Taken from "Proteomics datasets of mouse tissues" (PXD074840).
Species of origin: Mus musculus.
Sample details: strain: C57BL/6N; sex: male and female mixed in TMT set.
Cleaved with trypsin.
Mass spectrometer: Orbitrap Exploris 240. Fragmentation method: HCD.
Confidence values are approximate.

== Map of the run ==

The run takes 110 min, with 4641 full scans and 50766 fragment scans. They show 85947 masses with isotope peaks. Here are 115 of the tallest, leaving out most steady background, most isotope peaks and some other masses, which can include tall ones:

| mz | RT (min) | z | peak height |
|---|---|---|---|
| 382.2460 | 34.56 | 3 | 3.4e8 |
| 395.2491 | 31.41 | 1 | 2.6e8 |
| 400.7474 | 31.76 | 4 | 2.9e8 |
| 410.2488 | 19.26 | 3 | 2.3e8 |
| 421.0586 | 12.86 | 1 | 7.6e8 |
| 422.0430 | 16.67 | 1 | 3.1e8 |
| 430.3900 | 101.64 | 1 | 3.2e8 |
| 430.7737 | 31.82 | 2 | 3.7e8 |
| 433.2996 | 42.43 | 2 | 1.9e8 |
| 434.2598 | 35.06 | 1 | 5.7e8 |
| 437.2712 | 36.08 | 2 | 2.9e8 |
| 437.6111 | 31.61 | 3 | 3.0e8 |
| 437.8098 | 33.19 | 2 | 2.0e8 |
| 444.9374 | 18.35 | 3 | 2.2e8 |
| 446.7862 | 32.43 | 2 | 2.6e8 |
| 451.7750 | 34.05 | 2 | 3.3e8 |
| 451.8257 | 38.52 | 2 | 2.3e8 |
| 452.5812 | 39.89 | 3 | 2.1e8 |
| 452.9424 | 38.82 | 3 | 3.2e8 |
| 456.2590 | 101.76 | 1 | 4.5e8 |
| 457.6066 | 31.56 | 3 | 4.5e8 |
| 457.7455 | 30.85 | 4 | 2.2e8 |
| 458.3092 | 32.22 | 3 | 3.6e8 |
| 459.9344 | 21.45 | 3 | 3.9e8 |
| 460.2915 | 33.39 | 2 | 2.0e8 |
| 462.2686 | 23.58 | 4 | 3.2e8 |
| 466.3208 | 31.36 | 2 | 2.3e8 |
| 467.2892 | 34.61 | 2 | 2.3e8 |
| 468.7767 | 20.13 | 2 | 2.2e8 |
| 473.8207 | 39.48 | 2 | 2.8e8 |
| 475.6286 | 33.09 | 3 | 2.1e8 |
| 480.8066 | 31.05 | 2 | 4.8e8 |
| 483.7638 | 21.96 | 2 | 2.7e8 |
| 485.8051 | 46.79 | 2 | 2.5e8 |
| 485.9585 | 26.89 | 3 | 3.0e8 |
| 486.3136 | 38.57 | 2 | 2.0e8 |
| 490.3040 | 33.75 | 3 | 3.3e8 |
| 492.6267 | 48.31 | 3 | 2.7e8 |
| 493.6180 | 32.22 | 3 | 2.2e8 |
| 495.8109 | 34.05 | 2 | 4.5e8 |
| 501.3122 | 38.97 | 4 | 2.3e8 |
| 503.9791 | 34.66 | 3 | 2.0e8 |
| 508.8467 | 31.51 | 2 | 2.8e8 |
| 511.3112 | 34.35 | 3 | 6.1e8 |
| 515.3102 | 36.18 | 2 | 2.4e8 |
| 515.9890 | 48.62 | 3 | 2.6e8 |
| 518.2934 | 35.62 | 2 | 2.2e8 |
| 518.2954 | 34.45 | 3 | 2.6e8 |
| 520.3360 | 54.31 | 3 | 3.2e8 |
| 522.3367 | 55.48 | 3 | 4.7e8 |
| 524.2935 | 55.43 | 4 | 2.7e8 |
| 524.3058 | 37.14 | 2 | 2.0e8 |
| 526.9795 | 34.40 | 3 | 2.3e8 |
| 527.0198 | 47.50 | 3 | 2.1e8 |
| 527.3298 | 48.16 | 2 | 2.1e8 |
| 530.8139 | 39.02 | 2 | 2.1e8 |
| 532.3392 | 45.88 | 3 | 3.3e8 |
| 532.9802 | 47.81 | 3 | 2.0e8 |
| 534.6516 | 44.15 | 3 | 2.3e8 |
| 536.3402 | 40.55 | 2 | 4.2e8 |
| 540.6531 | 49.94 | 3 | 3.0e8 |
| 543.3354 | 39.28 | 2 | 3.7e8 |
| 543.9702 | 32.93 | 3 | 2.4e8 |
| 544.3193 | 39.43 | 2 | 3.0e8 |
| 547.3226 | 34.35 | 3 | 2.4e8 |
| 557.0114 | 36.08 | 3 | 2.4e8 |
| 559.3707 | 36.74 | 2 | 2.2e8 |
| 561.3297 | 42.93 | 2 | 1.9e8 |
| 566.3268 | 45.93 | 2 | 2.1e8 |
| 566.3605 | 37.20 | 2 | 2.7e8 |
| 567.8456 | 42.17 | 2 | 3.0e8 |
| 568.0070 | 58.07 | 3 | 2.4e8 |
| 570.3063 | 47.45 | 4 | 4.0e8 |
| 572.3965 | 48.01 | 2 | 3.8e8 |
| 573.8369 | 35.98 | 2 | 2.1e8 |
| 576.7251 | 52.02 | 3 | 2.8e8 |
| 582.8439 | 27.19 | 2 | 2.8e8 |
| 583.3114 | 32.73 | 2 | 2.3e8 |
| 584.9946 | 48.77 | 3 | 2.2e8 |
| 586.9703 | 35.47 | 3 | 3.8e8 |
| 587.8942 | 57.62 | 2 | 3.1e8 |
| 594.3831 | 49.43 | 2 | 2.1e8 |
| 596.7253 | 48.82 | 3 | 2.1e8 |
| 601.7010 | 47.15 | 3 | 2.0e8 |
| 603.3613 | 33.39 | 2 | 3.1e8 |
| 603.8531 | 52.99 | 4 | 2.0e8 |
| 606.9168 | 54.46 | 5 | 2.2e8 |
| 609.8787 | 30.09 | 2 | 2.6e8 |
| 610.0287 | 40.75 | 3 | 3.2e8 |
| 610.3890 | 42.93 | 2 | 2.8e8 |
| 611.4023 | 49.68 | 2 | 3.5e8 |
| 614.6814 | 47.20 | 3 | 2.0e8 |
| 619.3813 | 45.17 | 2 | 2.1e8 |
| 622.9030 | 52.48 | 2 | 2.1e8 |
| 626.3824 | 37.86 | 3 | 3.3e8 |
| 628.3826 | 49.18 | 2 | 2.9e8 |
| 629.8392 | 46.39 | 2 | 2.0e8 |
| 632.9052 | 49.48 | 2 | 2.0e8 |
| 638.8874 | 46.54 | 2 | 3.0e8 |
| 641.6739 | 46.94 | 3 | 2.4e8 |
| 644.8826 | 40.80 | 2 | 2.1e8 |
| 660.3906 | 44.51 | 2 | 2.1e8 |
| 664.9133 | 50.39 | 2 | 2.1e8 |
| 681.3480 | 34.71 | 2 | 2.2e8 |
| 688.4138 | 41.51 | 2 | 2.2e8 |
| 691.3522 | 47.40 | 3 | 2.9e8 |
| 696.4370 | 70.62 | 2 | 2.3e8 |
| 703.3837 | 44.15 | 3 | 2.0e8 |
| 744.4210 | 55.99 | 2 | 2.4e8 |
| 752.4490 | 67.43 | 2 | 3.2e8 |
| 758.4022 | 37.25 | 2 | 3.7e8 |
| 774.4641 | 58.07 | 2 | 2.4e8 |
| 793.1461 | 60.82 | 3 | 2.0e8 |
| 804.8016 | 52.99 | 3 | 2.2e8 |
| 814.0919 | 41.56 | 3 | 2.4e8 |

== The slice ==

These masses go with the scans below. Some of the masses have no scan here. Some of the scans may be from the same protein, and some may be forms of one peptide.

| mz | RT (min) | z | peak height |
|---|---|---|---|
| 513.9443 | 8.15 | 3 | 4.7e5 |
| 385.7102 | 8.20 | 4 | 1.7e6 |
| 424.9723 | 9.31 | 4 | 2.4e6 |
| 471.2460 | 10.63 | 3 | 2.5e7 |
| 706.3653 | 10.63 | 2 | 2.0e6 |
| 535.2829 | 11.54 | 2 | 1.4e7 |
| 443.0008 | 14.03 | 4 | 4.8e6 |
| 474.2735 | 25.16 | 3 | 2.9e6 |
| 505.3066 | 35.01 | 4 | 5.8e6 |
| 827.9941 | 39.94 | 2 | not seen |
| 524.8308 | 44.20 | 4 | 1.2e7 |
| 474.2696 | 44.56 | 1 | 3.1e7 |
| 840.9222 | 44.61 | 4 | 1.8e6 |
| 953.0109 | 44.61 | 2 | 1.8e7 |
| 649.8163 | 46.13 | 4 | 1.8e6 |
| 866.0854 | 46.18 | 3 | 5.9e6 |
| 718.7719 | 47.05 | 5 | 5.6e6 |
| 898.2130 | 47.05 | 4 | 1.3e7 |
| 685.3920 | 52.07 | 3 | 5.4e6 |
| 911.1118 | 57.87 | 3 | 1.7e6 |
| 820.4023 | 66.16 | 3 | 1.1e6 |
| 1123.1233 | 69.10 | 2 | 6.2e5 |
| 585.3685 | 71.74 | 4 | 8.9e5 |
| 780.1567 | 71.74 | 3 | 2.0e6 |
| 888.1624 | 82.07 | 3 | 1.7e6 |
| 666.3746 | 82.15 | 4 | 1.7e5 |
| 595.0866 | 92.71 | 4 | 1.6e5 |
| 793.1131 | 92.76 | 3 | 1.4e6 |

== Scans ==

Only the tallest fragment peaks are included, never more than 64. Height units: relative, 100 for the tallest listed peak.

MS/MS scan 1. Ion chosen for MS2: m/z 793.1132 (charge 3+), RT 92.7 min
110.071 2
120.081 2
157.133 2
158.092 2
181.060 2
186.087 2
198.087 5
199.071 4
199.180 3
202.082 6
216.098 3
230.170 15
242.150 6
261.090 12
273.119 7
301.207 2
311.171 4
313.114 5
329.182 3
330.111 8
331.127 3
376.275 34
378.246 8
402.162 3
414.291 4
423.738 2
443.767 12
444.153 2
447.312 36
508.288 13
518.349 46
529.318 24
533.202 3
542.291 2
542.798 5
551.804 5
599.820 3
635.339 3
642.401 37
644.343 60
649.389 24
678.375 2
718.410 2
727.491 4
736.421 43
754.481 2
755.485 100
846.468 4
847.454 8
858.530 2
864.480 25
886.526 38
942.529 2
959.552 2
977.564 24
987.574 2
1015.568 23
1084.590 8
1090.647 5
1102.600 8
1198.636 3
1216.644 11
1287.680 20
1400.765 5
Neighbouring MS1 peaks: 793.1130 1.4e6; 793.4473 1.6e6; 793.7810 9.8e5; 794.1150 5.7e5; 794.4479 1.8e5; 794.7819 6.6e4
Peptide: (+229.16)-ALDLLMESNAIIQSMAAK(+229.16)
Confidence: firm, 99%
Source protein: 2-amino-3-ketobutyrate coenzyme A ligase, mitochondrial (Gcat, O88986)
Assigned peaks: 158.092 (int(NA-CO)), 186.087 (int(NA)), 198.087 (int(QS-H2O)), 202.082 (int(SN)), 216.098 (int(QS)), 230.170 (tag ion), 242.150 (int(IQ)), 261.090 (int(ME)), 273.119 (int(SNA)), 301.207 (b1), 311.171 (int(IQS-H2O)), 313.114 (int(ESN-H2O)), 329.182 (int(IQS)), 331.127 (int(ESN)), 376.275 (y1), 402.162 (int(ESNA)), 414.291 (b2), 423.738 (y6-H2O(2+)), 447.312 (y2), 518.349 (y3), 529.318 (b3), 642.401 (b4), 649.389 (y4), 718.410 (y5-H2O), 727.491 (a5), 736.421 (y5), 755.485 (b5), 846.468 (y6-H2O), 847.454 (y6-NH3), 858.530 (a6), 864.480 (y6), 886.526 (b6), 959.552 (y7-H2O), 977.564 (y7), 987.574 (a7), 1015.568 (b7), 1084.590 (b8-H2O), 1090.647 (y8), 1102.600 (b8), 1198.636 (b9-H2O), 1216.644 (b9), 1287.680 (b10), 1400.765 (b11)

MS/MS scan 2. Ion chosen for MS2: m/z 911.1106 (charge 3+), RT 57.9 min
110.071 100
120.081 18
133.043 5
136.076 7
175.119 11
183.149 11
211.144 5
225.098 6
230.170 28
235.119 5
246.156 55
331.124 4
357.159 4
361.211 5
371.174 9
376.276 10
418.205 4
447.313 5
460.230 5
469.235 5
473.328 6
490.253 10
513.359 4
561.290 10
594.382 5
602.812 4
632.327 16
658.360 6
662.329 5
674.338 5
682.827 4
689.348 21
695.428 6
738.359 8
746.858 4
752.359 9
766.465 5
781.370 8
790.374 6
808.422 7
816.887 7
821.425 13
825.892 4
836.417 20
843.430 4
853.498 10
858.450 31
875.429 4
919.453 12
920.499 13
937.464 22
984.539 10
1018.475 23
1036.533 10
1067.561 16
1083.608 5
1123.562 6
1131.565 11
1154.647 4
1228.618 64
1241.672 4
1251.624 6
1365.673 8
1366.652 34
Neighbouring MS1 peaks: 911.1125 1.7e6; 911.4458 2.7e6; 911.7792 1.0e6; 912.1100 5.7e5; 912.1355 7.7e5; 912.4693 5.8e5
Peptide: (+229.16)-MEAAGFTVSGADHPIC(+57.02)PVMLGDAR
Confidence: firm, 99%
Source protein: 2-amino-3-ketobutyrate coenzyme A ligase, mitochondrial (Gcat, O88986)
Assigned peaks: 110.071 (Imm-H), 120.081 (Imm-F), 133.043 (Imm-C(cam)), 175.119 (y1), 183.149 (int(PI-CO)), 211.144 (int(PI)), 230.170 (tag ion), 235.119 (int(HP)), 246.156 (y2), 331.124 (int(SGAD)), 357.159 (int(C(+57.02)PV)), 361.211 (b1), 371.174 (int(PIC(+57.02))), 418.205 (y4), 490.253 (b2), 561.290 (b3), 632.327 (b4), 662.329 (y6), 674.338 (y12-H2O(2+)), 689.348 (b5), 752.359 (b13(2+)), 808.422 (a6), 836.417 (b6), 858.450 (y8), 919.453 (b7-H2O), 937.464 (b7), 1018.475 (y9), 1036.533 (b8), 1123.562 (b9), 1131.565 (y10), 1228.618 (y11), 1251.624 (b11), 1365.673 (y12), 1366.652 (b12)

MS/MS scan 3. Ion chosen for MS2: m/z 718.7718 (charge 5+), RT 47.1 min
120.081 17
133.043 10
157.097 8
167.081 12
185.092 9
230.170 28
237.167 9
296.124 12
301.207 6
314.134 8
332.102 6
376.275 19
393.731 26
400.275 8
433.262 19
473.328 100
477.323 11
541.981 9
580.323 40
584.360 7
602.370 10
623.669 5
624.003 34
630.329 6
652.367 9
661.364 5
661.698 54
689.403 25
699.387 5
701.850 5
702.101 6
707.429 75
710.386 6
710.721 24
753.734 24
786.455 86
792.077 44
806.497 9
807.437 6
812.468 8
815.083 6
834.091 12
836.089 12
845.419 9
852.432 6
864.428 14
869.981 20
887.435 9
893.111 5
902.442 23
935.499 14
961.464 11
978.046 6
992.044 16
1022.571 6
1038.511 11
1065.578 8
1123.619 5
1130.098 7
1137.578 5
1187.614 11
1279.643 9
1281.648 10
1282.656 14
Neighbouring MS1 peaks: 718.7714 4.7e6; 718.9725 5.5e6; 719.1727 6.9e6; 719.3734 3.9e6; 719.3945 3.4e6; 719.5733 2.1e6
Peptide: (+229.16)-YK(+229.16)DSAQK(+229.16)DDMIFEDC(+57.02)GNVPSEPK(+229.16)
Confidence: firm, 99%
Source protein: Sodium/potassium-transporting ATPase subunit beta-1 (Atp1b1, P14094)
Assigned peaks: 120.081 (Imm-F), 133.043 (Imm-C(cam)), 157.097 (int(PS-CO)), 167.081 (int(PS-H2O)), 185.092 (int(PS)), 230.170 (tag ion), 237.167 (y2(2+)), 296.124 (int(PSE-H2O)), 314.134 (int(PSE)), 332.102 (int(C(+57.02)GN)), 376.275 (y1), 393.731 (y5(2+)), 433.262 (b3(2+)), 473.328 (y2), 541.981 (b8(3+)), 580.323 (b9(3+)), 584.360 (y3-H2O), 602.370 (y3), 624.003 (b10(3+)), 661.698 (b11(3+)), 689.403 (y4), 710.721 (b12(3+)), 753.734 (b13(3+)), 786.455 (y5), 792.077 (b14(3+)), 812.468 (b8(2+)), 845.419 (b15(3+)), 864.428 (b16(3+)), 869.981 (b9(2+)), 902.442 (b17(3+)), 935.499 (b10(2+)), 992.044 (b11(2+)), 1065.578 (b12(2+)), 1130.098 (b13(2+)), 1187.614 (b14(2+))

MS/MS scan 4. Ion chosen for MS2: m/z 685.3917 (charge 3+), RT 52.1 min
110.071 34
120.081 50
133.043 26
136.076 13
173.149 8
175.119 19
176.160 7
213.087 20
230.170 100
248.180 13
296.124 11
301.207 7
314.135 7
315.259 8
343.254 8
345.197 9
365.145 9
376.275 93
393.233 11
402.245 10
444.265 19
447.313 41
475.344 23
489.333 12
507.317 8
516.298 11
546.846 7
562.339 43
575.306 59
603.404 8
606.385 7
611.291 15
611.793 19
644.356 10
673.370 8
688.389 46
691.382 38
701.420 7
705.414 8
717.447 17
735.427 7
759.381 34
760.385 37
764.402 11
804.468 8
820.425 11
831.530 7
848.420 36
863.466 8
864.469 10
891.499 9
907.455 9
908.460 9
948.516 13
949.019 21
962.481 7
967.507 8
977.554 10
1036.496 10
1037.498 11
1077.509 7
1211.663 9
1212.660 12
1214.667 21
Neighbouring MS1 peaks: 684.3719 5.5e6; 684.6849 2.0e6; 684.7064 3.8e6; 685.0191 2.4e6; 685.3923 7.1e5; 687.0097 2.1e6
Peptide: (+229.16)-LSSQMADDMLK(+229.16)K(+229.16)
Confidence: good, 90%
Source protein: 2-amino-3-ketobutyrate coenzyme A ligase, mitochondrial (Gcat, O88986)
Assigned peaks: 230.170 (tag ion), 315.259 (a1), 343.254 (b1), 376.275 (y1), 489.333 (y4(2+)), 546.846 (y5(2+)), 962.481 (b7), 1077.509 (b8)
Likely co-fragmented peptide: (+229.16)-DVMIC(+57.02)PDTSLEDAK(+229.16) (3+, m/z 684.69): 444.265 (b2), 447.313 (y2), 562.339 (y3), 575.306 (b3), 688.389 (b4), 691.382 (y4), 804.468 (y5), 848.420 (b5), 891.499 (y6)

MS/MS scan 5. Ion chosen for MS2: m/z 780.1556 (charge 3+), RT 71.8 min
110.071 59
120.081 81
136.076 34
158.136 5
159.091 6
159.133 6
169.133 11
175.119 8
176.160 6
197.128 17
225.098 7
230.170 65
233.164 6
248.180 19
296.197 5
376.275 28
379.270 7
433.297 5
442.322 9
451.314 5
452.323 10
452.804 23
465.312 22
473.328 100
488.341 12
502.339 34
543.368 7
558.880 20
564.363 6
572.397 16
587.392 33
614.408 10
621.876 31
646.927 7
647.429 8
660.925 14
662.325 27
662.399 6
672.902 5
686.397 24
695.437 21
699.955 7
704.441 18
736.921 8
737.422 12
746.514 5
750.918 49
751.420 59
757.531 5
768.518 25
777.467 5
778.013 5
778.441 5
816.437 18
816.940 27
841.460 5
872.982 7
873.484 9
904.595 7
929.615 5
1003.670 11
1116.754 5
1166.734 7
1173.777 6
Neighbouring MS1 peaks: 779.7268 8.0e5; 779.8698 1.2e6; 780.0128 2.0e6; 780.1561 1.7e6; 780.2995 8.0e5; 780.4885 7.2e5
Peptide: (+229.16)-K(+229.16)GIFVIGFSYPVVPK(+229.16)
Confidence: firm, 99%
Source protein: 2-amino-3-ketobutyrate coenzyme A ligase, mitochondrial (Gcat, O88986)
Assigned peaks: 120.081 (Imm-F), 136.076 (Imm-Y), 169.133 (int(PV-CO)), 197.128 (int(PV)), 230.170 (tag ion), 296.197 (int(PVV)), 376.275 (y1), 379.270 (b3(2+)), 452.804 (b4(2+)), 473.328 (y2), 502.339 (b5(2+)), 558.880 (b6(2+)), 572.397 (y3), 587.392 (b7(2+)), 660.925 (b8(2+)), 695.437 (b9-H2O(2+)), 704.441 (b9(2+)), 757.531 (b3), 768.518 (y5), 777.467 (b10-NH3(2+)), 904.595 (b4), 1003.670 (b5), 1116.754 (b6), 1173.777 (b7)

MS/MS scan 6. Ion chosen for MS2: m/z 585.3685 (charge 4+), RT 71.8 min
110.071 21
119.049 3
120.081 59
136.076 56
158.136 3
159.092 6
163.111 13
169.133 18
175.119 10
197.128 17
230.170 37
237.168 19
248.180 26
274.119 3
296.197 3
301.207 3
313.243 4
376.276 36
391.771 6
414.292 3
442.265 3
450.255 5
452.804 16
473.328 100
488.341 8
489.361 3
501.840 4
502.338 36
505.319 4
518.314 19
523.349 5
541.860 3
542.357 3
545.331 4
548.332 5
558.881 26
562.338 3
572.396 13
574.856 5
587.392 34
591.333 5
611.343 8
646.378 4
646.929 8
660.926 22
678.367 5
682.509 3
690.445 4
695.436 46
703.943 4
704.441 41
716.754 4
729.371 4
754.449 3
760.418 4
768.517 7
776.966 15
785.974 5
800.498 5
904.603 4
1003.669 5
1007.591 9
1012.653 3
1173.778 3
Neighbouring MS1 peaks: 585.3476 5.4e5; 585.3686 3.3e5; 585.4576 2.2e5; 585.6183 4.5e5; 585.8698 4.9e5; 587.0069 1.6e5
Same neutral mass as scan 5, at another charge and at about the same time. Recurring here: scan 5's b7, b7(2+), b8(2+), b9(2+), y1, y2, y3 and y5.
Peptide: (+229.16)-K(+229.16)GIFVIGFSYPVVPK(+229.16)
Confidence: firm, 99%
Source protein: 2-amino-3-ketobutyrate coenzyme A ligase, mitochondrial (Gcat, O88986)
Assigned peaks: 120.081 (Imm-F), 136.076 (Imm-Y), 169.133 (int(PV-CO)), 197.128 (int(PV)), 230.170 (tag ion), 237.168 (y2(2+)), 296.197 (int(PVV)), 376.276 (y1), 452.804 (b4(2+)), 473.328 (y2), 502.338 (b5(2+)), 558.881 (b6(2+)), 572.396 (y3), 587.392 (b7(2+)), 660.926 (b8(2+)), 695.436 (b9-H2O(2+)), 704.441 (b9(2+)), 768.517 (y5), 776.966 (b10-H2O(2+)), 785.974 (b10(2+)), 904.603 (b4), 1003.669 (b5), 1173.778 (b7)

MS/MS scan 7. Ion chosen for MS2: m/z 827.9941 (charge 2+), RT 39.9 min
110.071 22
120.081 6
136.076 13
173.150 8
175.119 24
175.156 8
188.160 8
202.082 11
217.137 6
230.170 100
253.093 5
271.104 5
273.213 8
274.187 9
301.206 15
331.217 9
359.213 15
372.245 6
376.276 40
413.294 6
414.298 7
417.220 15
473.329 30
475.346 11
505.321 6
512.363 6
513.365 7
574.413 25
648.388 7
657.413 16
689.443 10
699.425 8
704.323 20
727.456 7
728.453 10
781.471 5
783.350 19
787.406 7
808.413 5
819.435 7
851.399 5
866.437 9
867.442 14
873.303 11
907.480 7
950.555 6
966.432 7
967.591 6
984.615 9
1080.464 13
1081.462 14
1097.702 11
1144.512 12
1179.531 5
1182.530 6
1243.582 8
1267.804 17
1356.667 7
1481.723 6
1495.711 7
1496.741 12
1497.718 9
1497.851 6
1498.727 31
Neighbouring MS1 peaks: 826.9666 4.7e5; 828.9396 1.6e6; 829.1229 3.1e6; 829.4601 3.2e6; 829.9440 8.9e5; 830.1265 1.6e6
Peptide: none found

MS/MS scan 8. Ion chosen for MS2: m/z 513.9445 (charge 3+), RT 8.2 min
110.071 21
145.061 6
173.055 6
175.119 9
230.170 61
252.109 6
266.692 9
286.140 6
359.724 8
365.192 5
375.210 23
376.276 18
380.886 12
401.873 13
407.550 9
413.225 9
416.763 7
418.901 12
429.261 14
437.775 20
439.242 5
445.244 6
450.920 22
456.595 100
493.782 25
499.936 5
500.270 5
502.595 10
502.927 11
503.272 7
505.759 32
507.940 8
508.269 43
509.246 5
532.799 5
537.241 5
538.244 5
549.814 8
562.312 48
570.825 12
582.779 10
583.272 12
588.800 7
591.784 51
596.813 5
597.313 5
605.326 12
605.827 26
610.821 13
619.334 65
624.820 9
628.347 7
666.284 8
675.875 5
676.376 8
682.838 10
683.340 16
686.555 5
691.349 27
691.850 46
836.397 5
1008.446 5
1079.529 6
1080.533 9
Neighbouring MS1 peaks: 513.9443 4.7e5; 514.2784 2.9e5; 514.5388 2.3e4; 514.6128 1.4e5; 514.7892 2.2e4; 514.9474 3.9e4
Peptide: GDINHERGERK(+229.16)
Confidence: firm, 99%
Source protein: Sodium/potassium-transporting ATPase subunit beta-1 (Atp1b1, P14094)
Assigned peaks: 110.071 (Imm-H), 145.061 (a2), 173.055 (b2), 230.170 (tag ion), 266.692 (y2(2+)), 286.140 (b3), 359.724 (y4(2+)), 365.192 (int(INH)), 376.276 (y1), 418.901 (y8(3+)), 429.261 (y5-NH3(2+)), 437.775 (y5(2+)), 456.595 (y9(3+)), 493.782 (y6-NH3(2+)), 507.940 (parent-H2O(3+)), 508.269 (parent-NH3(3+)), 509.246 (a5), 537.241 (b5), 562.312 (y7-NH3(2+)), 570.825 (y7(2+)), 582.779 (b10(2+)), 619.334 (y8-NH3(2+)), 666.284 (b6), 675.875 (y9-NH3(2+)), 676.376 (y9-NH3(2+)+i), 1008.446 (b9)

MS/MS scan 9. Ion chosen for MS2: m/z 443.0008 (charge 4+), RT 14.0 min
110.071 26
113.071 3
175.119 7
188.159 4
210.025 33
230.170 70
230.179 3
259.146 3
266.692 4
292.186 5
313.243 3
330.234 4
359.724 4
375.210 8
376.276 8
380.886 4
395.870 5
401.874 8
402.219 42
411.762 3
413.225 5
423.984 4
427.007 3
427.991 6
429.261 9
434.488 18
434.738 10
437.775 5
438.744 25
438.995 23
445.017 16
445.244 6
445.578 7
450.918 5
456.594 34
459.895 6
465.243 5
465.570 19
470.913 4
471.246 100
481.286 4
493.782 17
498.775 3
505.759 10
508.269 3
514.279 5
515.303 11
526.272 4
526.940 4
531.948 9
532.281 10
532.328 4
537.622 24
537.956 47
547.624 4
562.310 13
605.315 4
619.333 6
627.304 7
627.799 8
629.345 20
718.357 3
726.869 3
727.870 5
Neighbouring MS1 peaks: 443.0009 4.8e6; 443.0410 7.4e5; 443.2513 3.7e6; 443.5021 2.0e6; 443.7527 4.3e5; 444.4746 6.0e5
Compared with scan 8, this peptide measures about 229.16 Da heavier. Recurring here: scan 8's y1, y2(2+), y4(2+), y5(2+) and y9(3+). Moved by the same mass: that scan's b2 to 402.219, b3 to 515.303.
Peptide: (+229.16)-GDINHERGERK(+229.16)
Confidence: firm, 99%
Source protein: Sodium/potassium-transporting ATPase subunit beta-1 (Atp1b1, P14094)
Assigned peaks: 110.071 (Imm-H), 230.170 (tag ion), 266.692 (y2(2+)), 292.186 (y5(3+)), 359.724 (y4(2+)), 376.276 (y1), 380.886 (y7(3+)), 402.219 (b2), 429.261 (y5-NH3(2+)), 437.775 (y5(2+)), 438.744 (parent-NH3(4+)), 438.995 (parent-NH3(4+)+i), 456.594 (y9(3+)), 465.243 (b10(3+)), 493.782 (y6-NH3(2+)), 515.303 (b3), 526.272 (b7(2+)), 562.310 (y7-NH3(2+)), 619.333 (y8-NH3(2+)), 629.345 (b4)

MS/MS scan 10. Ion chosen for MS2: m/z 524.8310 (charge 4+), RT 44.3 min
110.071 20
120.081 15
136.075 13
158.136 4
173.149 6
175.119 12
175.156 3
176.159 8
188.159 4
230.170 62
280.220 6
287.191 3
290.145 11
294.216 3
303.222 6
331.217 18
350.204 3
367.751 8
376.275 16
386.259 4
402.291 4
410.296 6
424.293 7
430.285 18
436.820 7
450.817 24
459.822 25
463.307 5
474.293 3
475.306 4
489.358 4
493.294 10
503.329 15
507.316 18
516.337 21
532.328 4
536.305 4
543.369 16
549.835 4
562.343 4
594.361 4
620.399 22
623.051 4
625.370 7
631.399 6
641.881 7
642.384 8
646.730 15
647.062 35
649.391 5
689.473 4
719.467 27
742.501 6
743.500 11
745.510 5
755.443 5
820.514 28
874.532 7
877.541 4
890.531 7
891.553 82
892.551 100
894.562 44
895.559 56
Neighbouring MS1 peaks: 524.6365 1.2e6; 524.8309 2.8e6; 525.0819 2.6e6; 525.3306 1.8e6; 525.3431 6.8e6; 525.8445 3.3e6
Peptide: (+229.16)-K(+229.16)FIWNSEK(+229.16)K(+229.16)
Confidence: good, 90%
Source protein: Sodium/potassium-transporting ATPase subunit beta-1 (Atp1b1, P14094)
Assigned peaks: 120.081 (Imm-F), 230.170 (tag ion), 294.216 (b1(2+)), 367.751 (b2(2+)), 376.275 (y1), 424.293 (b3(2+)), 475.306 (y4(2+)), 532.328 (y5(2+)), 625.370 (y6(2+)), 755.443 (y8(2+))

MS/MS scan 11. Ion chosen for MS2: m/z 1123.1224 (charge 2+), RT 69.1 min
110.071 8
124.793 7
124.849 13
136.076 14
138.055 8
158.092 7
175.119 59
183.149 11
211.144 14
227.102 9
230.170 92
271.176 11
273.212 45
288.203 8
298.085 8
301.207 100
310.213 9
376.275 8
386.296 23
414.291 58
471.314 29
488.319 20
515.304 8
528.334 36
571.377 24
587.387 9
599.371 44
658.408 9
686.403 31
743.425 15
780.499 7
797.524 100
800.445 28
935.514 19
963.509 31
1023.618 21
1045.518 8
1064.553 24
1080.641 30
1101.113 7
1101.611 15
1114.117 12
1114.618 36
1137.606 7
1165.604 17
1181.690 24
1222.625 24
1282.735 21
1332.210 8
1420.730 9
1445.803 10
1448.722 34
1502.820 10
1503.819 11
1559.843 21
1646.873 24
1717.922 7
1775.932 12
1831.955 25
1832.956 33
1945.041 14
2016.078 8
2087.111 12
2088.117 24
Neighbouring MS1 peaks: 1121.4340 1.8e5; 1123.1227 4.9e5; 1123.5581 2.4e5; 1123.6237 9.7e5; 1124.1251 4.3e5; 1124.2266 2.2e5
Peptide: (+229.16)-ALGGASGGYTTGPEPLVSLLR
Confidence: firm, 99%
Source protein: 2-amino-3-ketobutyrate coenzyme A ligase, mitochondrial (Gcat, O88986)
Assigned peaks: 136.076 (Imm-Y), 158.092 (y1-NH3), 175.119 (y1), 183.149 (int(PL-CO)), 211.144 (int(PL)), 227.102 (int(PE)), 230.170 (tag ion), 271.176 (y2-NH3), 273.212 (a1), 288.203 (y2), 301.207 (b1), 310.213 (int(PLV)), 386.296 (a2), 414.291 (b2), 471.314 (b3), 488.319 (y4), 528.334 (b4), 571.377 (a5), 587.387 (y5), 599.371 (b5), 658.408 (a6), 686.403 (b6), 743.425 (b7), 780.499 (y7-NH3), 797.524 (y7), 800.445 (b8), 935.514 (a9), 963.509 (b9), 1023.618 (y9), 1064.553 (b10), 1080.641 (y10), 1114.117 (parent-H2O(2+)), 1114.618 (parent-NH3(2+)), 1137.606 (a11), 1165.604 (b11), 1181.690 (y11), 1222.625 (b12), 1282.735 (y12), 1420.730 (a14), 1445.803 (y13), 1448.722 (b14), 1502.820 (y14), 1503.819 (y14+i), 1559.843 (y15), 1646.873 (y16), 1717.922 (y17), 1831.955 (y19), 1832.956 (y19+i), 1945.041 (y20)

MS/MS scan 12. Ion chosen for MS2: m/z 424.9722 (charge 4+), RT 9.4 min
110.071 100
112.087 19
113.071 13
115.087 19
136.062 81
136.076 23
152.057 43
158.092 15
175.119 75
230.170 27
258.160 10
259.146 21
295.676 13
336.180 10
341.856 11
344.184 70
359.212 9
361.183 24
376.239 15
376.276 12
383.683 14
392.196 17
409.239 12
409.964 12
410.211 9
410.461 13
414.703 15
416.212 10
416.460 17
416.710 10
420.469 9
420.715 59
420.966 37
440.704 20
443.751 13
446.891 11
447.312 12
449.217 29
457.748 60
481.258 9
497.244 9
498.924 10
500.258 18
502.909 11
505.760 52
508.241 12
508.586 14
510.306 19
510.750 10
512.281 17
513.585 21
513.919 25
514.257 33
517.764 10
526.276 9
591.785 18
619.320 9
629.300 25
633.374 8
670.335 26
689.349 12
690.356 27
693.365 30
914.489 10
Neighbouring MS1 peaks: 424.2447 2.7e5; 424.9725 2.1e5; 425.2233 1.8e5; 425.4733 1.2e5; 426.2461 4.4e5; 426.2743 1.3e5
Peptide: (+229.16)-ERGDINHERGER
Confidence: firm, 99%
Source protein: Sodium/potassium-transporting ATPase subunit beta-1 (Atp1b1, P14094)
Assigned peaks: 110.071 (Imm-H), 112.087 (Imm-R-NH3), 158.092 (y1-NH3), 175.119 (y1), 230.170 (tag ion), 258.160 (b2(2+)), 259.146 (y4(2+)), 344.184 (b4(2+)), 359.212 (b1), 361.183 (y3), 383.683 (y6-NH3(2+)), 392.196 (y6(2+)), 420.469 (parent-H2O(4+)), 420.715 (parent-NH3(4+)), 420.966 (parent-NH3(4+)+i), 440.704 (y7-NH3(2+)), 446.891 (y11(3+)), 449.217 (y7(2+)), 457.748 (b6(2+)), 497.244 (y8-NH3(2+)), 500.258 (y4-NH3), 505.760 (y8(2+)), 517.764 (b7-NH3(2+)), 526.276 (b7(2+)), 591.785 (y10(2+)), 629.300 (y5-NH3), 670.335 (b4-NH3), 914.489 (b6)

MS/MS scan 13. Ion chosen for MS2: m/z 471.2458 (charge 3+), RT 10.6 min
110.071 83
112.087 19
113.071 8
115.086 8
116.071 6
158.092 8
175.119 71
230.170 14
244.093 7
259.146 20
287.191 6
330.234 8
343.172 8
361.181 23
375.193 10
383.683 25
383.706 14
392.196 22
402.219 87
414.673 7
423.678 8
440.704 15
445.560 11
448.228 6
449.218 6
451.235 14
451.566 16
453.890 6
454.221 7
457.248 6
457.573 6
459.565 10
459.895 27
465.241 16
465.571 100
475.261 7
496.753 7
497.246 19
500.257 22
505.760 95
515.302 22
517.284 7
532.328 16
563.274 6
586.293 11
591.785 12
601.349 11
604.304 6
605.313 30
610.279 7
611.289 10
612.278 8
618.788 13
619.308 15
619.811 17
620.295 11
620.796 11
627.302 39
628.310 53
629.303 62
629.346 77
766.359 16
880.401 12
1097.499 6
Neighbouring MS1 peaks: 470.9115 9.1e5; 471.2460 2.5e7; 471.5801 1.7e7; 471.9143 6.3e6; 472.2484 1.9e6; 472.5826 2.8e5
Relative to scan 12, this peptide measures about 285.14 Da lighter. Recurring here: scan 12's y1, y3, y4(2+), y6(2+), y7(2+) and y8(2+). Shifted by that mass, divided by the ion's charge: that scan's b6 to 629.346 (b4 here), b7(2+) to 383.706 (b5(2+) here).
Peptide: (+229.16)-GDINHERGER
Confidence: firm, 99%
Source protein: Sodium/potassium-transporting ATPase subunit beta-1 (Atp1b1, P14094)
Assigned peaks: 110.071 (Imm-H), 112.087 (Imm-R-NH3), 158.092 (y1-NH3), 175.119 (y1), 230.170 (tag ion), 259.146 (y4(2+)), 287.191 (b1), 343.172 (y3-H2O), 361.181 (y3), 375.193 (b5-NH3(2+)), 383.683 (y6-NH3(2+)), 383.706 (b5(2+)), 392.196 (y6(2+)), 402.219 (b2), 440.704 (y7-NH3(2+)), 448.228 (b6(2+)), 449.218 (y7(2+)), 465.241 (parent-H2O(3+)), 465.571 (parent-NH3(3+)), 496.753 (y8-H2O(2+)), 497.246 (y8-NH3(2+)), 500.257 (y4-NH3), 505.760 (y8(2+)), 515.302 (b3), 517.284 (y4), 563.274 (y9(2+)), 601.349 (a4), 619.308 (b9(2+)), 619.811 (b9(2+)+i), 628.310 (y5-H2O), 629.303 (y5-NH3), 629.346 (b4), 766.359 (y6-NH3), 880.401 (y7-NH3)

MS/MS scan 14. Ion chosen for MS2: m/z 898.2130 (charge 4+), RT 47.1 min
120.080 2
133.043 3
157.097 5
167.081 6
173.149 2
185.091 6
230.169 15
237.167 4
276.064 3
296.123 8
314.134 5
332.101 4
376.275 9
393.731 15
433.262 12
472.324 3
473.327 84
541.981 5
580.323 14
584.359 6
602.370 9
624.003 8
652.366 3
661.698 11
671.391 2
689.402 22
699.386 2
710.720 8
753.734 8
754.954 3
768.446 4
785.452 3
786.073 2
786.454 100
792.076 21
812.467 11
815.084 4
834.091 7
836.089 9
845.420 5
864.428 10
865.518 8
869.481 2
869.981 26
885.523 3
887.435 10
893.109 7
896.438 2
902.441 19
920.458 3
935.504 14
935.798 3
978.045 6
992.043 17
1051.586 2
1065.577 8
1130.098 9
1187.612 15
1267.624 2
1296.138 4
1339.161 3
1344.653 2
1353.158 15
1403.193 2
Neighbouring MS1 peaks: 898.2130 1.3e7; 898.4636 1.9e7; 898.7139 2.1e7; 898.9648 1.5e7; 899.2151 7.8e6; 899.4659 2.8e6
The same neutral mass as scan 3, in a different charge state and at about the same time. Recurring here: that scan's b17(3+), y1, y2, y2(2+), y3, y4, y5 and y5(2+).
Peptide: (+229.16)-YK(+229.16)DSAQK(+229.16)DDMIFEDC(+57.02)GNVPSEPK(+229.16)
Confidence: firm, 99%
Source protein: Sodium/potassium-transporting ATPase subunit beta-1 (Atp1b1, P14094)
Assigned peaks: 120.080 (Imm-F), 133.043 (Imm-C(cam)), 157.097 (int(PS-CO)), 167.081 (int(PS-H2O)), 185.091 (int(PS)), 230.169 (tag ion), 237.167 (y2(2+)), 276.064 (int(DC(+57.02))), 296.123 (int(PSE-H2O)), 314.134 (int(PSE)), 332.101 (int(C(+57.02)GN)), 376.275 (y1), 393.731 (y5(2+)), 433.262 (b3(2+)), 473.327 (y2), 541.981 (b8(3+)), 580.323 (b9(3+)), 584.359 (y3-H2O), 602.370 (y3), 624.003 (b10(3+)), 661.698 (b11(3+)), 671.391 (y4-H2O), 689.402 (y4), 710.720 (b12(3+)), 753.734 (b13(3+)), 754.954 (b7(2+)), 768.446 (y5-H2O), 786.454 (y5), 792.076 (b14(3+)), 812.467 (b8(2+)), 845.420 (b15(3+)), 864.428 (b16(3+)), 865.518 (b3), 869.981 (b9(2+)), 885.523 (y6), 902.441 (b17(3+)), 935.504 (b10(2+)), 992.043 (b11(2+)), 1065.577 (b12(2+)), 1130.098 (b13(2+)), 1187.612 (b14(2+)), 1267.624 (b15(2+)), 1296.138 (b16(2+)), 1344.653 (b17-NH3(2+)), 1353.158 (b17(2+))

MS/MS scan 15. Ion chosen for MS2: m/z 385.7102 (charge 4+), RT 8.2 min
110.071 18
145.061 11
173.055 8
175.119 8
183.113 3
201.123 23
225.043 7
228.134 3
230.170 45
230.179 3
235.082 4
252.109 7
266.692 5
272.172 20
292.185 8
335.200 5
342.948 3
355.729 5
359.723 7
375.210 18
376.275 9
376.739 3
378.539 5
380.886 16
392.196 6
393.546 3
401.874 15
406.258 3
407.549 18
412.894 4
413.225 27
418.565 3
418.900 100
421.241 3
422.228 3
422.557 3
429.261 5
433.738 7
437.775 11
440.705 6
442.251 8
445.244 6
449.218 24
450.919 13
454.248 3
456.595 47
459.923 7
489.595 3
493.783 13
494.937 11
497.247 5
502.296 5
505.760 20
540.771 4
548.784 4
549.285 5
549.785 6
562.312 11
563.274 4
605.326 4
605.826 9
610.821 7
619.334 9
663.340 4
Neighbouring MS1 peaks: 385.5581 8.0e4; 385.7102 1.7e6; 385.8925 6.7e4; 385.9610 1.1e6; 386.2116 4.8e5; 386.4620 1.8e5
Same neutral mass as scan 8, in a different charge state and at about the same time. Recurring here: that scan's b2, y1, y2(2+), y4(2+), y5(2+), y8(3+) and y9(3+).
Peptide: GDINHERGERK(+229.16)
Confidence: firm, 99%
Source protein: Sodium/potassium-transporting ATPase subunit beta-1 (Atp1b1, P14094)
Assigned peaks: 110.071 (Imm-H), 145.061 (a2), 173.055 (b2), 228.134 (int(IN)), 230.170 (tag ion), 252.109 (int(NH)), 266.692 (y2(2+)), 292.185 (y5(3+)), 335.200 (y6(3+)), 359.723 (y4(2+)), 376.275 (y1), 380.886 (y7(3+)), 418.900 (y8(3+)), 429.261 (y5-NH3(2+)), 437.775 (y5(2+)), 456.595 (y9(3+)), 493.783 (y6-NH3(2+)), 494.937 (y10(3+)), 502.296 (y6(2+)), 562.312 (y7-NH3(2+)), 619.334 (y8-NH3(2+))

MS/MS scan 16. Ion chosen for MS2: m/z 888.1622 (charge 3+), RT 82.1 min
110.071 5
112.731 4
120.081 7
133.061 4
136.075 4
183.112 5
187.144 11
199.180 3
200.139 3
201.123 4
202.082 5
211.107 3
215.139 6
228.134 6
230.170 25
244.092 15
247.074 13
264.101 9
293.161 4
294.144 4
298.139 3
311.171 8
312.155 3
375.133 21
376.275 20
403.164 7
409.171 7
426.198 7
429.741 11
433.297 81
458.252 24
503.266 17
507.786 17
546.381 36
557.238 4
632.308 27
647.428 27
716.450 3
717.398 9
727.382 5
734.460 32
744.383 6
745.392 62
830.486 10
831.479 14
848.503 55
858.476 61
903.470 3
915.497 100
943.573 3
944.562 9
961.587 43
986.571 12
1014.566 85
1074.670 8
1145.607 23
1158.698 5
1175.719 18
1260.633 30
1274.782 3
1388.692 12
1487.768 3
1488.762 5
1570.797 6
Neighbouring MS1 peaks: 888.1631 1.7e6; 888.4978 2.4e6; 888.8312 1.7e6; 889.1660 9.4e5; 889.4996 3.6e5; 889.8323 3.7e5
Peptide: (+229.16)-GTDELLGVMDQVTIINSTLGK(+229.16)
Confidence: firm, 99%
Source protein: 2-amino-3-ketobutyrate coenzyme A ligase, mitochondrial (Gcat, O88986)
Assigned peaks: 183.112 (int(VT-H2O)), 187.144 (int(TI-CO)), 200.139 (int(QV-CO)), 201.123 (int(VT)), 202.082 (int(NS)), 215.139 (int(TI)), 228.134 (int(QV)), 230.170 (tag ion), 244.092 (int(DQ)), 247.074 (int(MD)), 375.133 (int(MDQ)), 376.275 (y1), 403.164 (int(GVMD)), 433.297 (y2), 503.266 (b3), 546.381 (y3), 632.308 (b4), 647.428 (y4), 716.450 (y5-H2O), 717.398 (a5), 727.382 (b5-H2O), 734.460 (y5), 745.392 (b5), 830.486 (y6-H2O), 831.479 (y6-NH3), 848.503 (y6), 858.476 (b6), 915.497 (b7), 943.573 (y7-H2O), 944.562 (y7-NH3), 961.587 (y7), 986.571 (a8), 1014.566 (b8), 1074.670 (y8), 1145.607 (b9), 1158.698 (y9-NH3), 1175.719 (y9), 1260.633 (b10), 1274.782 (y10), 1388.692 (b11), 1487.768 (b12), 1488.762 (b12+i), 1570.797 (b13-H2O)

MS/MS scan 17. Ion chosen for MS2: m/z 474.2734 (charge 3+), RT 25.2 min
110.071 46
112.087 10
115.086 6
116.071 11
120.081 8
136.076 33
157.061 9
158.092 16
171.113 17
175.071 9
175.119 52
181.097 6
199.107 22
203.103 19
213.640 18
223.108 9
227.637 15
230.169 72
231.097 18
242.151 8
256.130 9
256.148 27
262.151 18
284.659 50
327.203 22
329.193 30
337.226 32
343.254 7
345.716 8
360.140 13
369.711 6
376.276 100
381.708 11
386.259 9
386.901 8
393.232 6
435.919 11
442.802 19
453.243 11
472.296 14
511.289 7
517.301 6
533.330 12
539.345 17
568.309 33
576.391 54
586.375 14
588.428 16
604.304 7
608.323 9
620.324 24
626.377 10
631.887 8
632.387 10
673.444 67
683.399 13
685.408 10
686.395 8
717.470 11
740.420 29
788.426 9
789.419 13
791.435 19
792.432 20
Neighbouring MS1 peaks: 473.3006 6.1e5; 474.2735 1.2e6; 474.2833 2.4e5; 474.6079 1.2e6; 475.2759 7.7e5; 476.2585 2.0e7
Peptide: (+229.16)-SHGGLGGSYK(+229.16)
Confidence: good, 90%
Source protein: Beta-crystallin B3 (Crybb3, Q9JJU9)
Assigned peaks: 110.071 (Imm-H), 136.076 (Imm-Y), 227.637 (b2(2+)), 256.148 (b3(2+)), 284.659 (b4(2+)), 369.711 (b6(2+)), 376.276 (y1), 511.289 (b3), 539.345 (y2), 568.309 (b4), 626.377 (y3), 683.399 (y4), 740.420 (y5)

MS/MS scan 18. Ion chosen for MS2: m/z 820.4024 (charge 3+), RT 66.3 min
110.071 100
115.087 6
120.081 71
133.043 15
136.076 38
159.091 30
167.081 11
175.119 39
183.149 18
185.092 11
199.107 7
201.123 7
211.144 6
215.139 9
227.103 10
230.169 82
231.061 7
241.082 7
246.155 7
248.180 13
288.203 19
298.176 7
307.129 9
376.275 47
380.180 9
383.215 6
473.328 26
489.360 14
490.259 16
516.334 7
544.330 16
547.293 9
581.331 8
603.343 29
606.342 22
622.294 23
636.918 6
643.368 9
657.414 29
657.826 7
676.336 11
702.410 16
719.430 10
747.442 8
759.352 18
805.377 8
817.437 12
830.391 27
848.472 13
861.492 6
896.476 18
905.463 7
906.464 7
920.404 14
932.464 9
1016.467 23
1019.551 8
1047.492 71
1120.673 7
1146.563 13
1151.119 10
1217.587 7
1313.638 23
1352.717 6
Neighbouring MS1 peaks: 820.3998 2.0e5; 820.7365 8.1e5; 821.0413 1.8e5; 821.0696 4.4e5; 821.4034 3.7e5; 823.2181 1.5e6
Peptide: (+229.16)-MEIVDDDVPSLWAHGFQDR
Confidence: firm, 99%
Source protein: Beta-crystallin B3 (Crybb3, Q9JJU9)
Assigned peaks: 110.071 (Imm-H), 120.081 (Imm-F), 159.091 (Imm-W), 167.081 (int(PS-H2O)), 175.119 (y1), 185.092 (int(PS)), 201.123 (int(SL)), 230.169 (tag ion), 231.061 (int(DD)), 298.176 (int(PSL)), 380.180 (y6(2+)), 490.259 (b2), 603.343 (b3), 622.294 (y5), 702.410 (b4), 759.352 (y6), 817.437 (b5), 830.391 (y7), 920.404 (y16-NH3(2+)), 932.464 (b6), 1016.467 (y8), 1047.492 (b7), 1146.563 (b8), 1313.638 (y11)

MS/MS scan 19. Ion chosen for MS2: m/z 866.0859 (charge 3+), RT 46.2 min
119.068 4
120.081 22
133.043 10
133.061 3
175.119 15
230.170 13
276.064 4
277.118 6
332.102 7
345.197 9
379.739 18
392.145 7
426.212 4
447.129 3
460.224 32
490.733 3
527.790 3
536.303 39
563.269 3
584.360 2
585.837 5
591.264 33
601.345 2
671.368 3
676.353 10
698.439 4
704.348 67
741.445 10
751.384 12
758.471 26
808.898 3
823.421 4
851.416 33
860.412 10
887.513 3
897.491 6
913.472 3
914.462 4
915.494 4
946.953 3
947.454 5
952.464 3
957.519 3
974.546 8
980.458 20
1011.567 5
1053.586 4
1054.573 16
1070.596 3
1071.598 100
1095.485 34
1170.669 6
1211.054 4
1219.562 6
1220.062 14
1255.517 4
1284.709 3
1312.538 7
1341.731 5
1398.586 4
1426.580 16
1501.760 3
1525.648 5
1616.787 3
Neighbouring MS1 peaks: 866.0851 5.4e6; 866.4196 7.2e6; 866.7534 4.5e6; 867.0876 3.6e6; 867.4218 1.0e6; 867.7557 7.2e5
Peptide: (+229.16)-DDMIFEDC(+57.02)GNVPSEPK(+229.16)ER
Confidence: firm, 99%
Source protein: Sodium/potassium-transporting ATPase subunit beta-1 (Atp1b1, P14094)
Assigned peaks: 120.081 (Imm-F), 133.043 (Imm-C(cam)), 175.119 (y1), 230.170 (tag ion), 276.064 (int(DC(+57.02))), 277.118 (int(FE)), 332.102 (int(C(+57.02)GN)), 345.197 (b1), 379.739 (y4(2+)), 392.145 (int(FED)), 447.129 (int(DC(+57.02)GN)), 460.224 (b2), 527.790 (y7-NH3(2+)), 536.303 (y7(2+)), 563.269 (a3), 584.360 (int(EPK(+229.16))), 585.837 (y8(2+)), 591.264 (b3), 671.368 (y10(2+)), 676.353 (a4), 704.348 (b4), 741.445 (y4-NH3), 751.384 (y11(2+)), 758.471 (y4), 808.898 (y12(2+)), 823.421 (a5), 851.416 (b5), 860.412 (parent-NH3(3+)), 887.513 (y5), 897.491 (int(PSEPK(+229.16)E)), 946.953 (y14(2+)), 947.454 (y14(2+)+i), 952.464 (a6), 957.519 (y6-NH3), 974.546 (y6), 980.458 (b6), 1053.586 (y7-H2O), 1054.573 (y7-NH3), 1071.598 (y7), 1095.485 (b7), 1170.669 (y8), 1255.517 (b8), 1284.709 (y9), 1312.538 (b9), 1341.731 (y10), 1398.586 (a10), 1426.580 (b10), 1501.760 (y11), 1525.648 (b11), 1616.787 (y12)

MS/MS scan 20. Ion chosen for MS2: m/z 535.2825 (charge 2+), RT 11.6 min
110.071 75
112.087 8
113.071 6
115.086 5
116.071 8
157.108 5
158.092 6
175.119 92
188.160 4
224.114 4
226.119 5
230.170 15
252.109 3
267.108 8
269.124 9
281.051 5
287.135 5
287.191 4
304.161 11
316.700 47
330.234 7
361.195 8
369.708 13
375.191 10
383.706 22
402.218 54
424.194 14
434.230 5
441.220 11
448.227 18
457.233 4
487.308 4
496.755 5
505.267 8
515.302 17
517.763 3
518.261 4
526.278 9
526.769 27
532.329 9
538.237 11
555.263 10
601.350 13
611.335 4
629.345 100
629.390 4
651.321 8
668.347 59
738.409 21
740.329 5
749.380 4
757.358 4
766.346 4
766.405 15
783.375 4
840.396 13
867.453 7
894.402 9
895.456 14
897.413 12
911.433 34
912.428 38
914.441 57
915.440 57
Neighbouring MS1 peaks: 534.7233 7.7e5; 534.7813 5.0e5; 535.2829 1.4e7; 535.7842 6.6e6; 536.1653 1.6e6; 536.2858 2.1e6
Compared with scan 13, this peptide measures about 342.17 Da lighter. The peaks in common include that scan's b1, b2, b3, b4, b5(2+), b6(2+) and y1.
Peptide: (+229.16)-GDINHER
Confidence: firm, 99%
Source protein: Sodium/potassium-transporting ATPase subunit beta-1 (Atp1b1, P14094)
Assigned peaks: 110.071 (Imm-H), 112.087 (Imm-R-NH3), 157.108 (y1-H2O), 158.092 (y1-NH3), 175.119 (y1), 224.114 (int(NH-CO)), 230.170 (tag ion), 252.109 (int(NH)), 267.108 (int(HE)), 287.135 (y2-NH3), 287.191 (b1), 304.161 (y2), 375.191 (b5-NH3(2+)), 383.706 (b5(2+)), 402.218 (b2), 424.194 (y3-NH3), 441.220 (y3), 448.227 (b6(2+)), 487.308 (a3), 515.302 (b3), 526.278 (parent-H2O(2+)), 526.769 (parent-NH3(2+)), 538.237 (y4-NH3), 555.263 (y4), 601.350 (a4), 611.335 (b4-H2O), 629.345 (b4), 651.321 (y5-NH3), 668.347 (y5), 738.409 (a5), 749.380 (b5-NH3), 766.346 (y6-NH3), 766.405 (b5), 783.375 (y6)

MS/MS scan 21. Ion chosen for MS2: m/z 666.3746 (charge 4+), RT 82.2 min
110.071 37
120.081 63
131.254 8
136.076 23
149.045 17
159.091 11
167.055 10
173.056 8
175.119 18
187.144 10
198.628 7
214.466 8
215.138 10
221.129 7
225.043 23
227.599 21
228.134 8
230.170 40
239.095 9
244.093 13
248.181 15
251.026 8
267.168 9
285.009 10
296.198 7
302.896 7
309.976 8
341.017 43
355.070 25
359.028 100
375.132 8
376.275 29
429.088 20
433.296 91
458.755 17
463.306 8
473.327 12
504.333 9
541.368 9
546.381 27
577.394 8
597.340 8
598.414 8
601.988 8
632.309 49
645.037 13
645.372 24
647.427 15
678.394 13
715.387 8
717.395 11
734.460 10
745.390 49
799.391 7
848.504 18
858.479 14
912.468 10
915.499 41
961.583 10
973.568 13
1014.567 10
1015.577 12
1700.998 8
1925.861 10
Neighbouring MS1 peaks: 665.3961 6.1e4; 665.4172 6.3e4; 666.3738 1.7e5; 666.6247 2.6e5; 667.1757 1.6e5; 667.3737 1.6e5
The same neutral mass as scan 16, at another charge and at about the same time. Recurring here: that scan's b8, y1, y2, y3, y4, y5, y6 and y7.
Peptide: (+229.16)-GTDELLGVMDQVTIINSTLGK(+229.16)
Confidence: firm, 99%
Source protein: 2-amino-3-ketobutyrate coenzyme A ligase, mitochondrial (Gcat, O88986)
Assigned peaks: 230.170 (tag ion), 375.132 (int(MDQ)), 376.275 (y1), 433.296 (y2), 546.381 (y3), 632.309 (b4), 647.427 (y4), 717.395 (a5), 734.460 (y5), 745.390 (b5), 848.504 (y6), 858.479 (b6), 915.499 (b7), 961.583 (y7), 1014.567 (b8), 1015.577 (b8+i)

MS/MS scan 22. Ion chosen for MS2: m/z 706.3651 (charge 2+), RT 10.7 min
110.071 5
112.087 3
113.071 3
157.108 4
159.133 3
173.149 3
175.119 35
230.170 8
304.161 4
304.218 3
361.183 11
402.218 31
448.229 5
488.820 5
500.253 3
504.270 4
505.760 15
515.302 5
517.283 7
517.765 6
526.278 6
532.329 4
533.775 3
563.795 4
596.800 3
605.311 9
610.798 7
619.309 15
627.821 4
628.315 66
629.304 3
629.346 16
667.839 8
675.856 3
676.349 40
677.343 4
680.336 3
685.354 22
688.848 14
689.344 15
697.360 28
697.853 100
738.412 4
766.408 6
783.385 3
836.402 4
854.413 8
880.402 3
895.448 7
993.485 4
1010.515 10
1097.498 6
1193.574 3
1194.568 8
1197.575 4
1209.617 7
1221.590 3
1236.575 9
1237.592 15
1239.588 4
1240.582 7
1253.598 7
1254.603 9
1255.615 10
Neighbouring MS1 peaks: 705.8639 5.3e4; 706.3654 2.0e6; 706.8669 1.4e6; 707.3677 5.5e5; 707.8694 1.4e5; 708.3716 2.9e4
Same neutral mass as scan 13, in a different charge state and at about the same time. Recurring here: that scan's b3, b4, b6(2+), b9(2+), y1, y3, y4 and y8(2+).
Peptide: (+229.16)-GDINHERGER
Confidence: firm, 99%
Source protein: Sodium/potassium-transporting ATPase subunit beta-1 (Atp1b1, P14094)
Assigned peaks: 110.071 (Imm-H), 112.087 (Imm-R-NH3), 157.108 (y1-H2O), 175.119 (y1), 230.170 (tag ion), 304.161 (y2), 361.183 (y3), 402.218 (b2), 448.229 (b6(2+)), 500.253 (y4-NH3), 505.760 (y8(2+)), 515.302 (b3), 517.283 (y4), 517.765 (b7-NH3(2+)), 526.278 (b7(2+)), 610.798 (b9-NH3(2+)), 619.309 (b9(2+)), 628.315 (y5-H2O), 629.304 (y5-NH3), 629.346 (b4), 697.360 (parent-H2O(2+)), 697.853 (parent-NH3(2+)), 738.412 (a5), 766.408 (b5), 783.385 (y6), 880.402 (y7-NH3), 895.448 (b6), 993.485 (y8-NH3), 1010.515 (y8)

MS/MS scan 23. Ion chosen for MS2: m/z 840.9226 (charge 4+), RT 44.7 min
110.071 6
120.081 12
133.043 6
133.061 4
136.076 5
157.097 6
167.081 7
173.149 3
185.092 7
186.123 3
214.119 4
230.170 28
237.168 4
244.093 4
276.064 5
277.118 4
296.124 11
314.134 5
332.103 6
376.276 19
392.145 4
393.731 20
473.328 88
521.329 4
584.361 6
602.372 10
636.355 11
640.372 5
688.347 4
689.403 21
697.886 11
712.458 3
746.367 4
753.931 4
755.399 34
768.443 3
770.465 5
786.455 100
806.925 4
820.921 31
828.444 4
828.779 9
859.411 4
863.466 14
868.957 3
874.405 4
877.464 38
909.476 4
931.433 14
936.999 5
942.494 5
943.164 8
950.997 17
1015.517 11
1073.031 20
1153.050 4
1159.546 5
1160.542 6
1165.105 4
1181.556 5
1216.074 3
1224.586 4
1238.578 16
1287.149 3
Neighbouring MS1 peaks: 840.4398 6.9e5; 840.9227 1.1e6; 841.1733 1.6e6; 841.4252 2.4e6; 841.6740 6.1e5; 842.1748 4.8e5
Relative to scan 3, this peptide measures about 229.16 Da lighter. Recurring here: that scan's y1, y2, y2(2+), y3, y4, y5 and y5(2+). Shifted by that mass, divided by the ion's charge: that scan's b8(2+) to 697.886, b9(2+) to 755.399, b10(2+) to 820.921, b11(2+) to 877.464, b12(2+) to 950.997.
Peptide: YK(+229.16)DSAQK(+229.16)DDMIFEDC(+57.02)GNVPSEPK(+229.16)
Confidence: firm, 99%
Source protein: Sodium/potassium-transporting ATPase subunit beta-1 (Atp1b1, P14094)
Assigned peaks: 120.081 (Imm-F), 133.043 (Imm-C(cam)), 136.076 (Imm-Y), 157.097 (int(PS-CO)), 167.081 (int(PS-H2O)), 185.092 (int(PS)), 186.123 (int(NV-CO)), 214.119 (int(NV)), 230.170 (tag ion), 237.168 (y2(2+)), 276.064 (int(DC(+57.02))), 277.118 (int(FE)), 296.124 (int(PSE-H2O)), 314.134 (int(PSE)), 332.103 (int(C(+57.02)GN)), 376.276 (y1), 392.145 (int(FED)), 393.731 (y5(2+)), 473.328 (y2), 521.329 (b2), 584.361 (y3-H2O), 602.372 (y3), 636.355 (b3), 640.372 (b7(2+)), 689.403 (y4), 697.886 (b8(2+)), 755.399 (b9(2+)), 768.443 (y5-H2O), 786.455 (y5), 820.921 (b10(2+)), 868.957 (b11-NH3(2+)), 877.464 (b11(2+)), 950.997 (b12(2+)), 1015.517 (b13(2+)), 1073.031 (b14(2+)), 1153.050 (b15(2+)), 1181.556 (b16(2+)), 1238.578 (b17(2+))

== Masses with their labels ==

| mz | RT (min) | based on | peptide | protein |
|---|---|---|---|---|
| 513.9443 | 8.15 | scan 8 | GDINHERGERK(+229.16) | Atp1b1 |
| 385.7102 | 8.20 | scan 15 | GDINHERGERK(+229.16) | Atp1b1 |
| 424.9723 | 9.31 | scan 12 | (+229.16)-ERGDINHERGER | Atp1b1 |
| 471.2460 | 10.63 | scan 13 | (+229.16)-GDINHERGER | Atp1b1 |
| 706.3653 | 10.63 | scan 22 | (+229.16)-GDINHERGER | Atp1b1 |
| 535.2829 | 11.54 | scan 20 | (+229.16)-GDINHER | Atp1b1 |
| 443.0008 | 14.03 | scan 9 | (+229.16)-GDINHERGERK(+229.16) | Atp1b1 |
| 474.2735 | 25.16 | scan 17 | (+229.16)-SHGGLGGSYK(+229.16) | Crybb3 |
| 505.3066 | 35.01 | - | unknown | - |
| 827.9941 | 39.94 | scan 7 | unknown | - |
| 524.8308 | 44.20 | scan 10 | (+229.16)-K(+229.16)FIWNSEK(+229.16)K(+229.16) | Atp1b1 |
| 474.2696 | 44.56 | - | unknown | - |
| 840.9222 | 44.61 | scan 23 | YK(+229.16)DSAQK(+229.16)DDMIFEDC(+57.02)GNVPSEPK(+229.16) | Atp1b1 |
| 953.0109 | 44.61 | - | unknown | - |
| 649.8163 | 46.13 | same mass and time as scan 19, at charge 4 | (+229.16)-DDMIFEDC(+57.02)GNVPSEPK(+229.16)ER | Atp1b1 |
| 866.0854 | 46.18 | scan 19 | (+229.16)-DDMIFEDC(+57.02)GNVPSEPK(+229.16)ER | Atp1b1 |
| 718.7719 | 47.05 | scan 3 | (+229.16)-YK(+229.16)DSAQK(+229.16)DDMIFEDC(+57.02)GNVPSEPK(+229.16) | Atp1b1 |
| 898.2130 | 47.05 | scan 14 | (+229.16)-YK(+229.16)DSAQK(+229.16)DDMIFEDC(+57.02)GNVPSEPK(+229.16) | Atp1b1 |
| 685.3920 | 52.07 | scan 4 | (+229.16)-LSSQMADDMLK(+229.16)K(+229.16) | Gcat |
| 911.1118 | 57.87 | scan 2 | (+229.16)-MEAAGFTVSGADHPIC(+57.02)PVMLGDAR | Gcat |
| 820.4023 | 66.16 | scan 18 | (+229.16)-MEIVDDDVPSLWAHGFQDR | Crybb3 |
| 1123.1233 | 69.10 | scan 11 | (+229.16)-ALGGASGGYTTGPEPLVSLLR | Gcat |
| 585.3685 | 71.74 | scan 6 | (+229.16)-K(+229.16)GIFVIGFSYPVVPK(+229.16) | Gcat |
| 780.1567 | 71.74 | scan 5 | (+229.16)-K(+229.16)GIFVIGFSYPVVPK(+229.16) | Gcat |
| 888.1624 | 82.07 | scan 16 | (+229.16)-GTDELLGVMDQVTIINSTLGK(+229.16) | Gcat |
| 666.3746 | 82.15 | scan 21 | (+229.16)-GTDELLGVMDQVTIINSTLGK(+229.16) | Gcat |
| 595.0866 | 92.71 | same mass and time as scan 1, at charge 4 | (+229.16)-ALDLLMESNAIIQSMAAK(+229.16) | Gcat |
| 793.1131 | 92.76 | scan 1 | (+229.16)-ALDLLMESNAIIQSMAAK(+229.16) | Gcat |

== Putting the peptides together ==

- Scans 1, 2, 4, 5, 6, 11, 16 and 21: 6 peptides of 2-amino-3-ketobutyrate coenzyme A ligase, mitochondrial (Gcat, O88986). These scans cover residues 242-283, 306-323 and 331-380 of its 416 residues.
- Scans 3, 8, 9, 10, 12, 13, 14, 15, 19, 20, 22 and 23: 7 peptides of Sodium/potassium-transporting ATPase subunit beta-1 (Atp1b1, P14094). These scans cover residues 14-22 and 112-147 of its 304 residues.
- Scans 17 and 18: 2 peptides of Beta-crystallin B3 (Crybb3, Q9JJU9). These scans cover residues 16-25 and 129-147 of its 211 residues.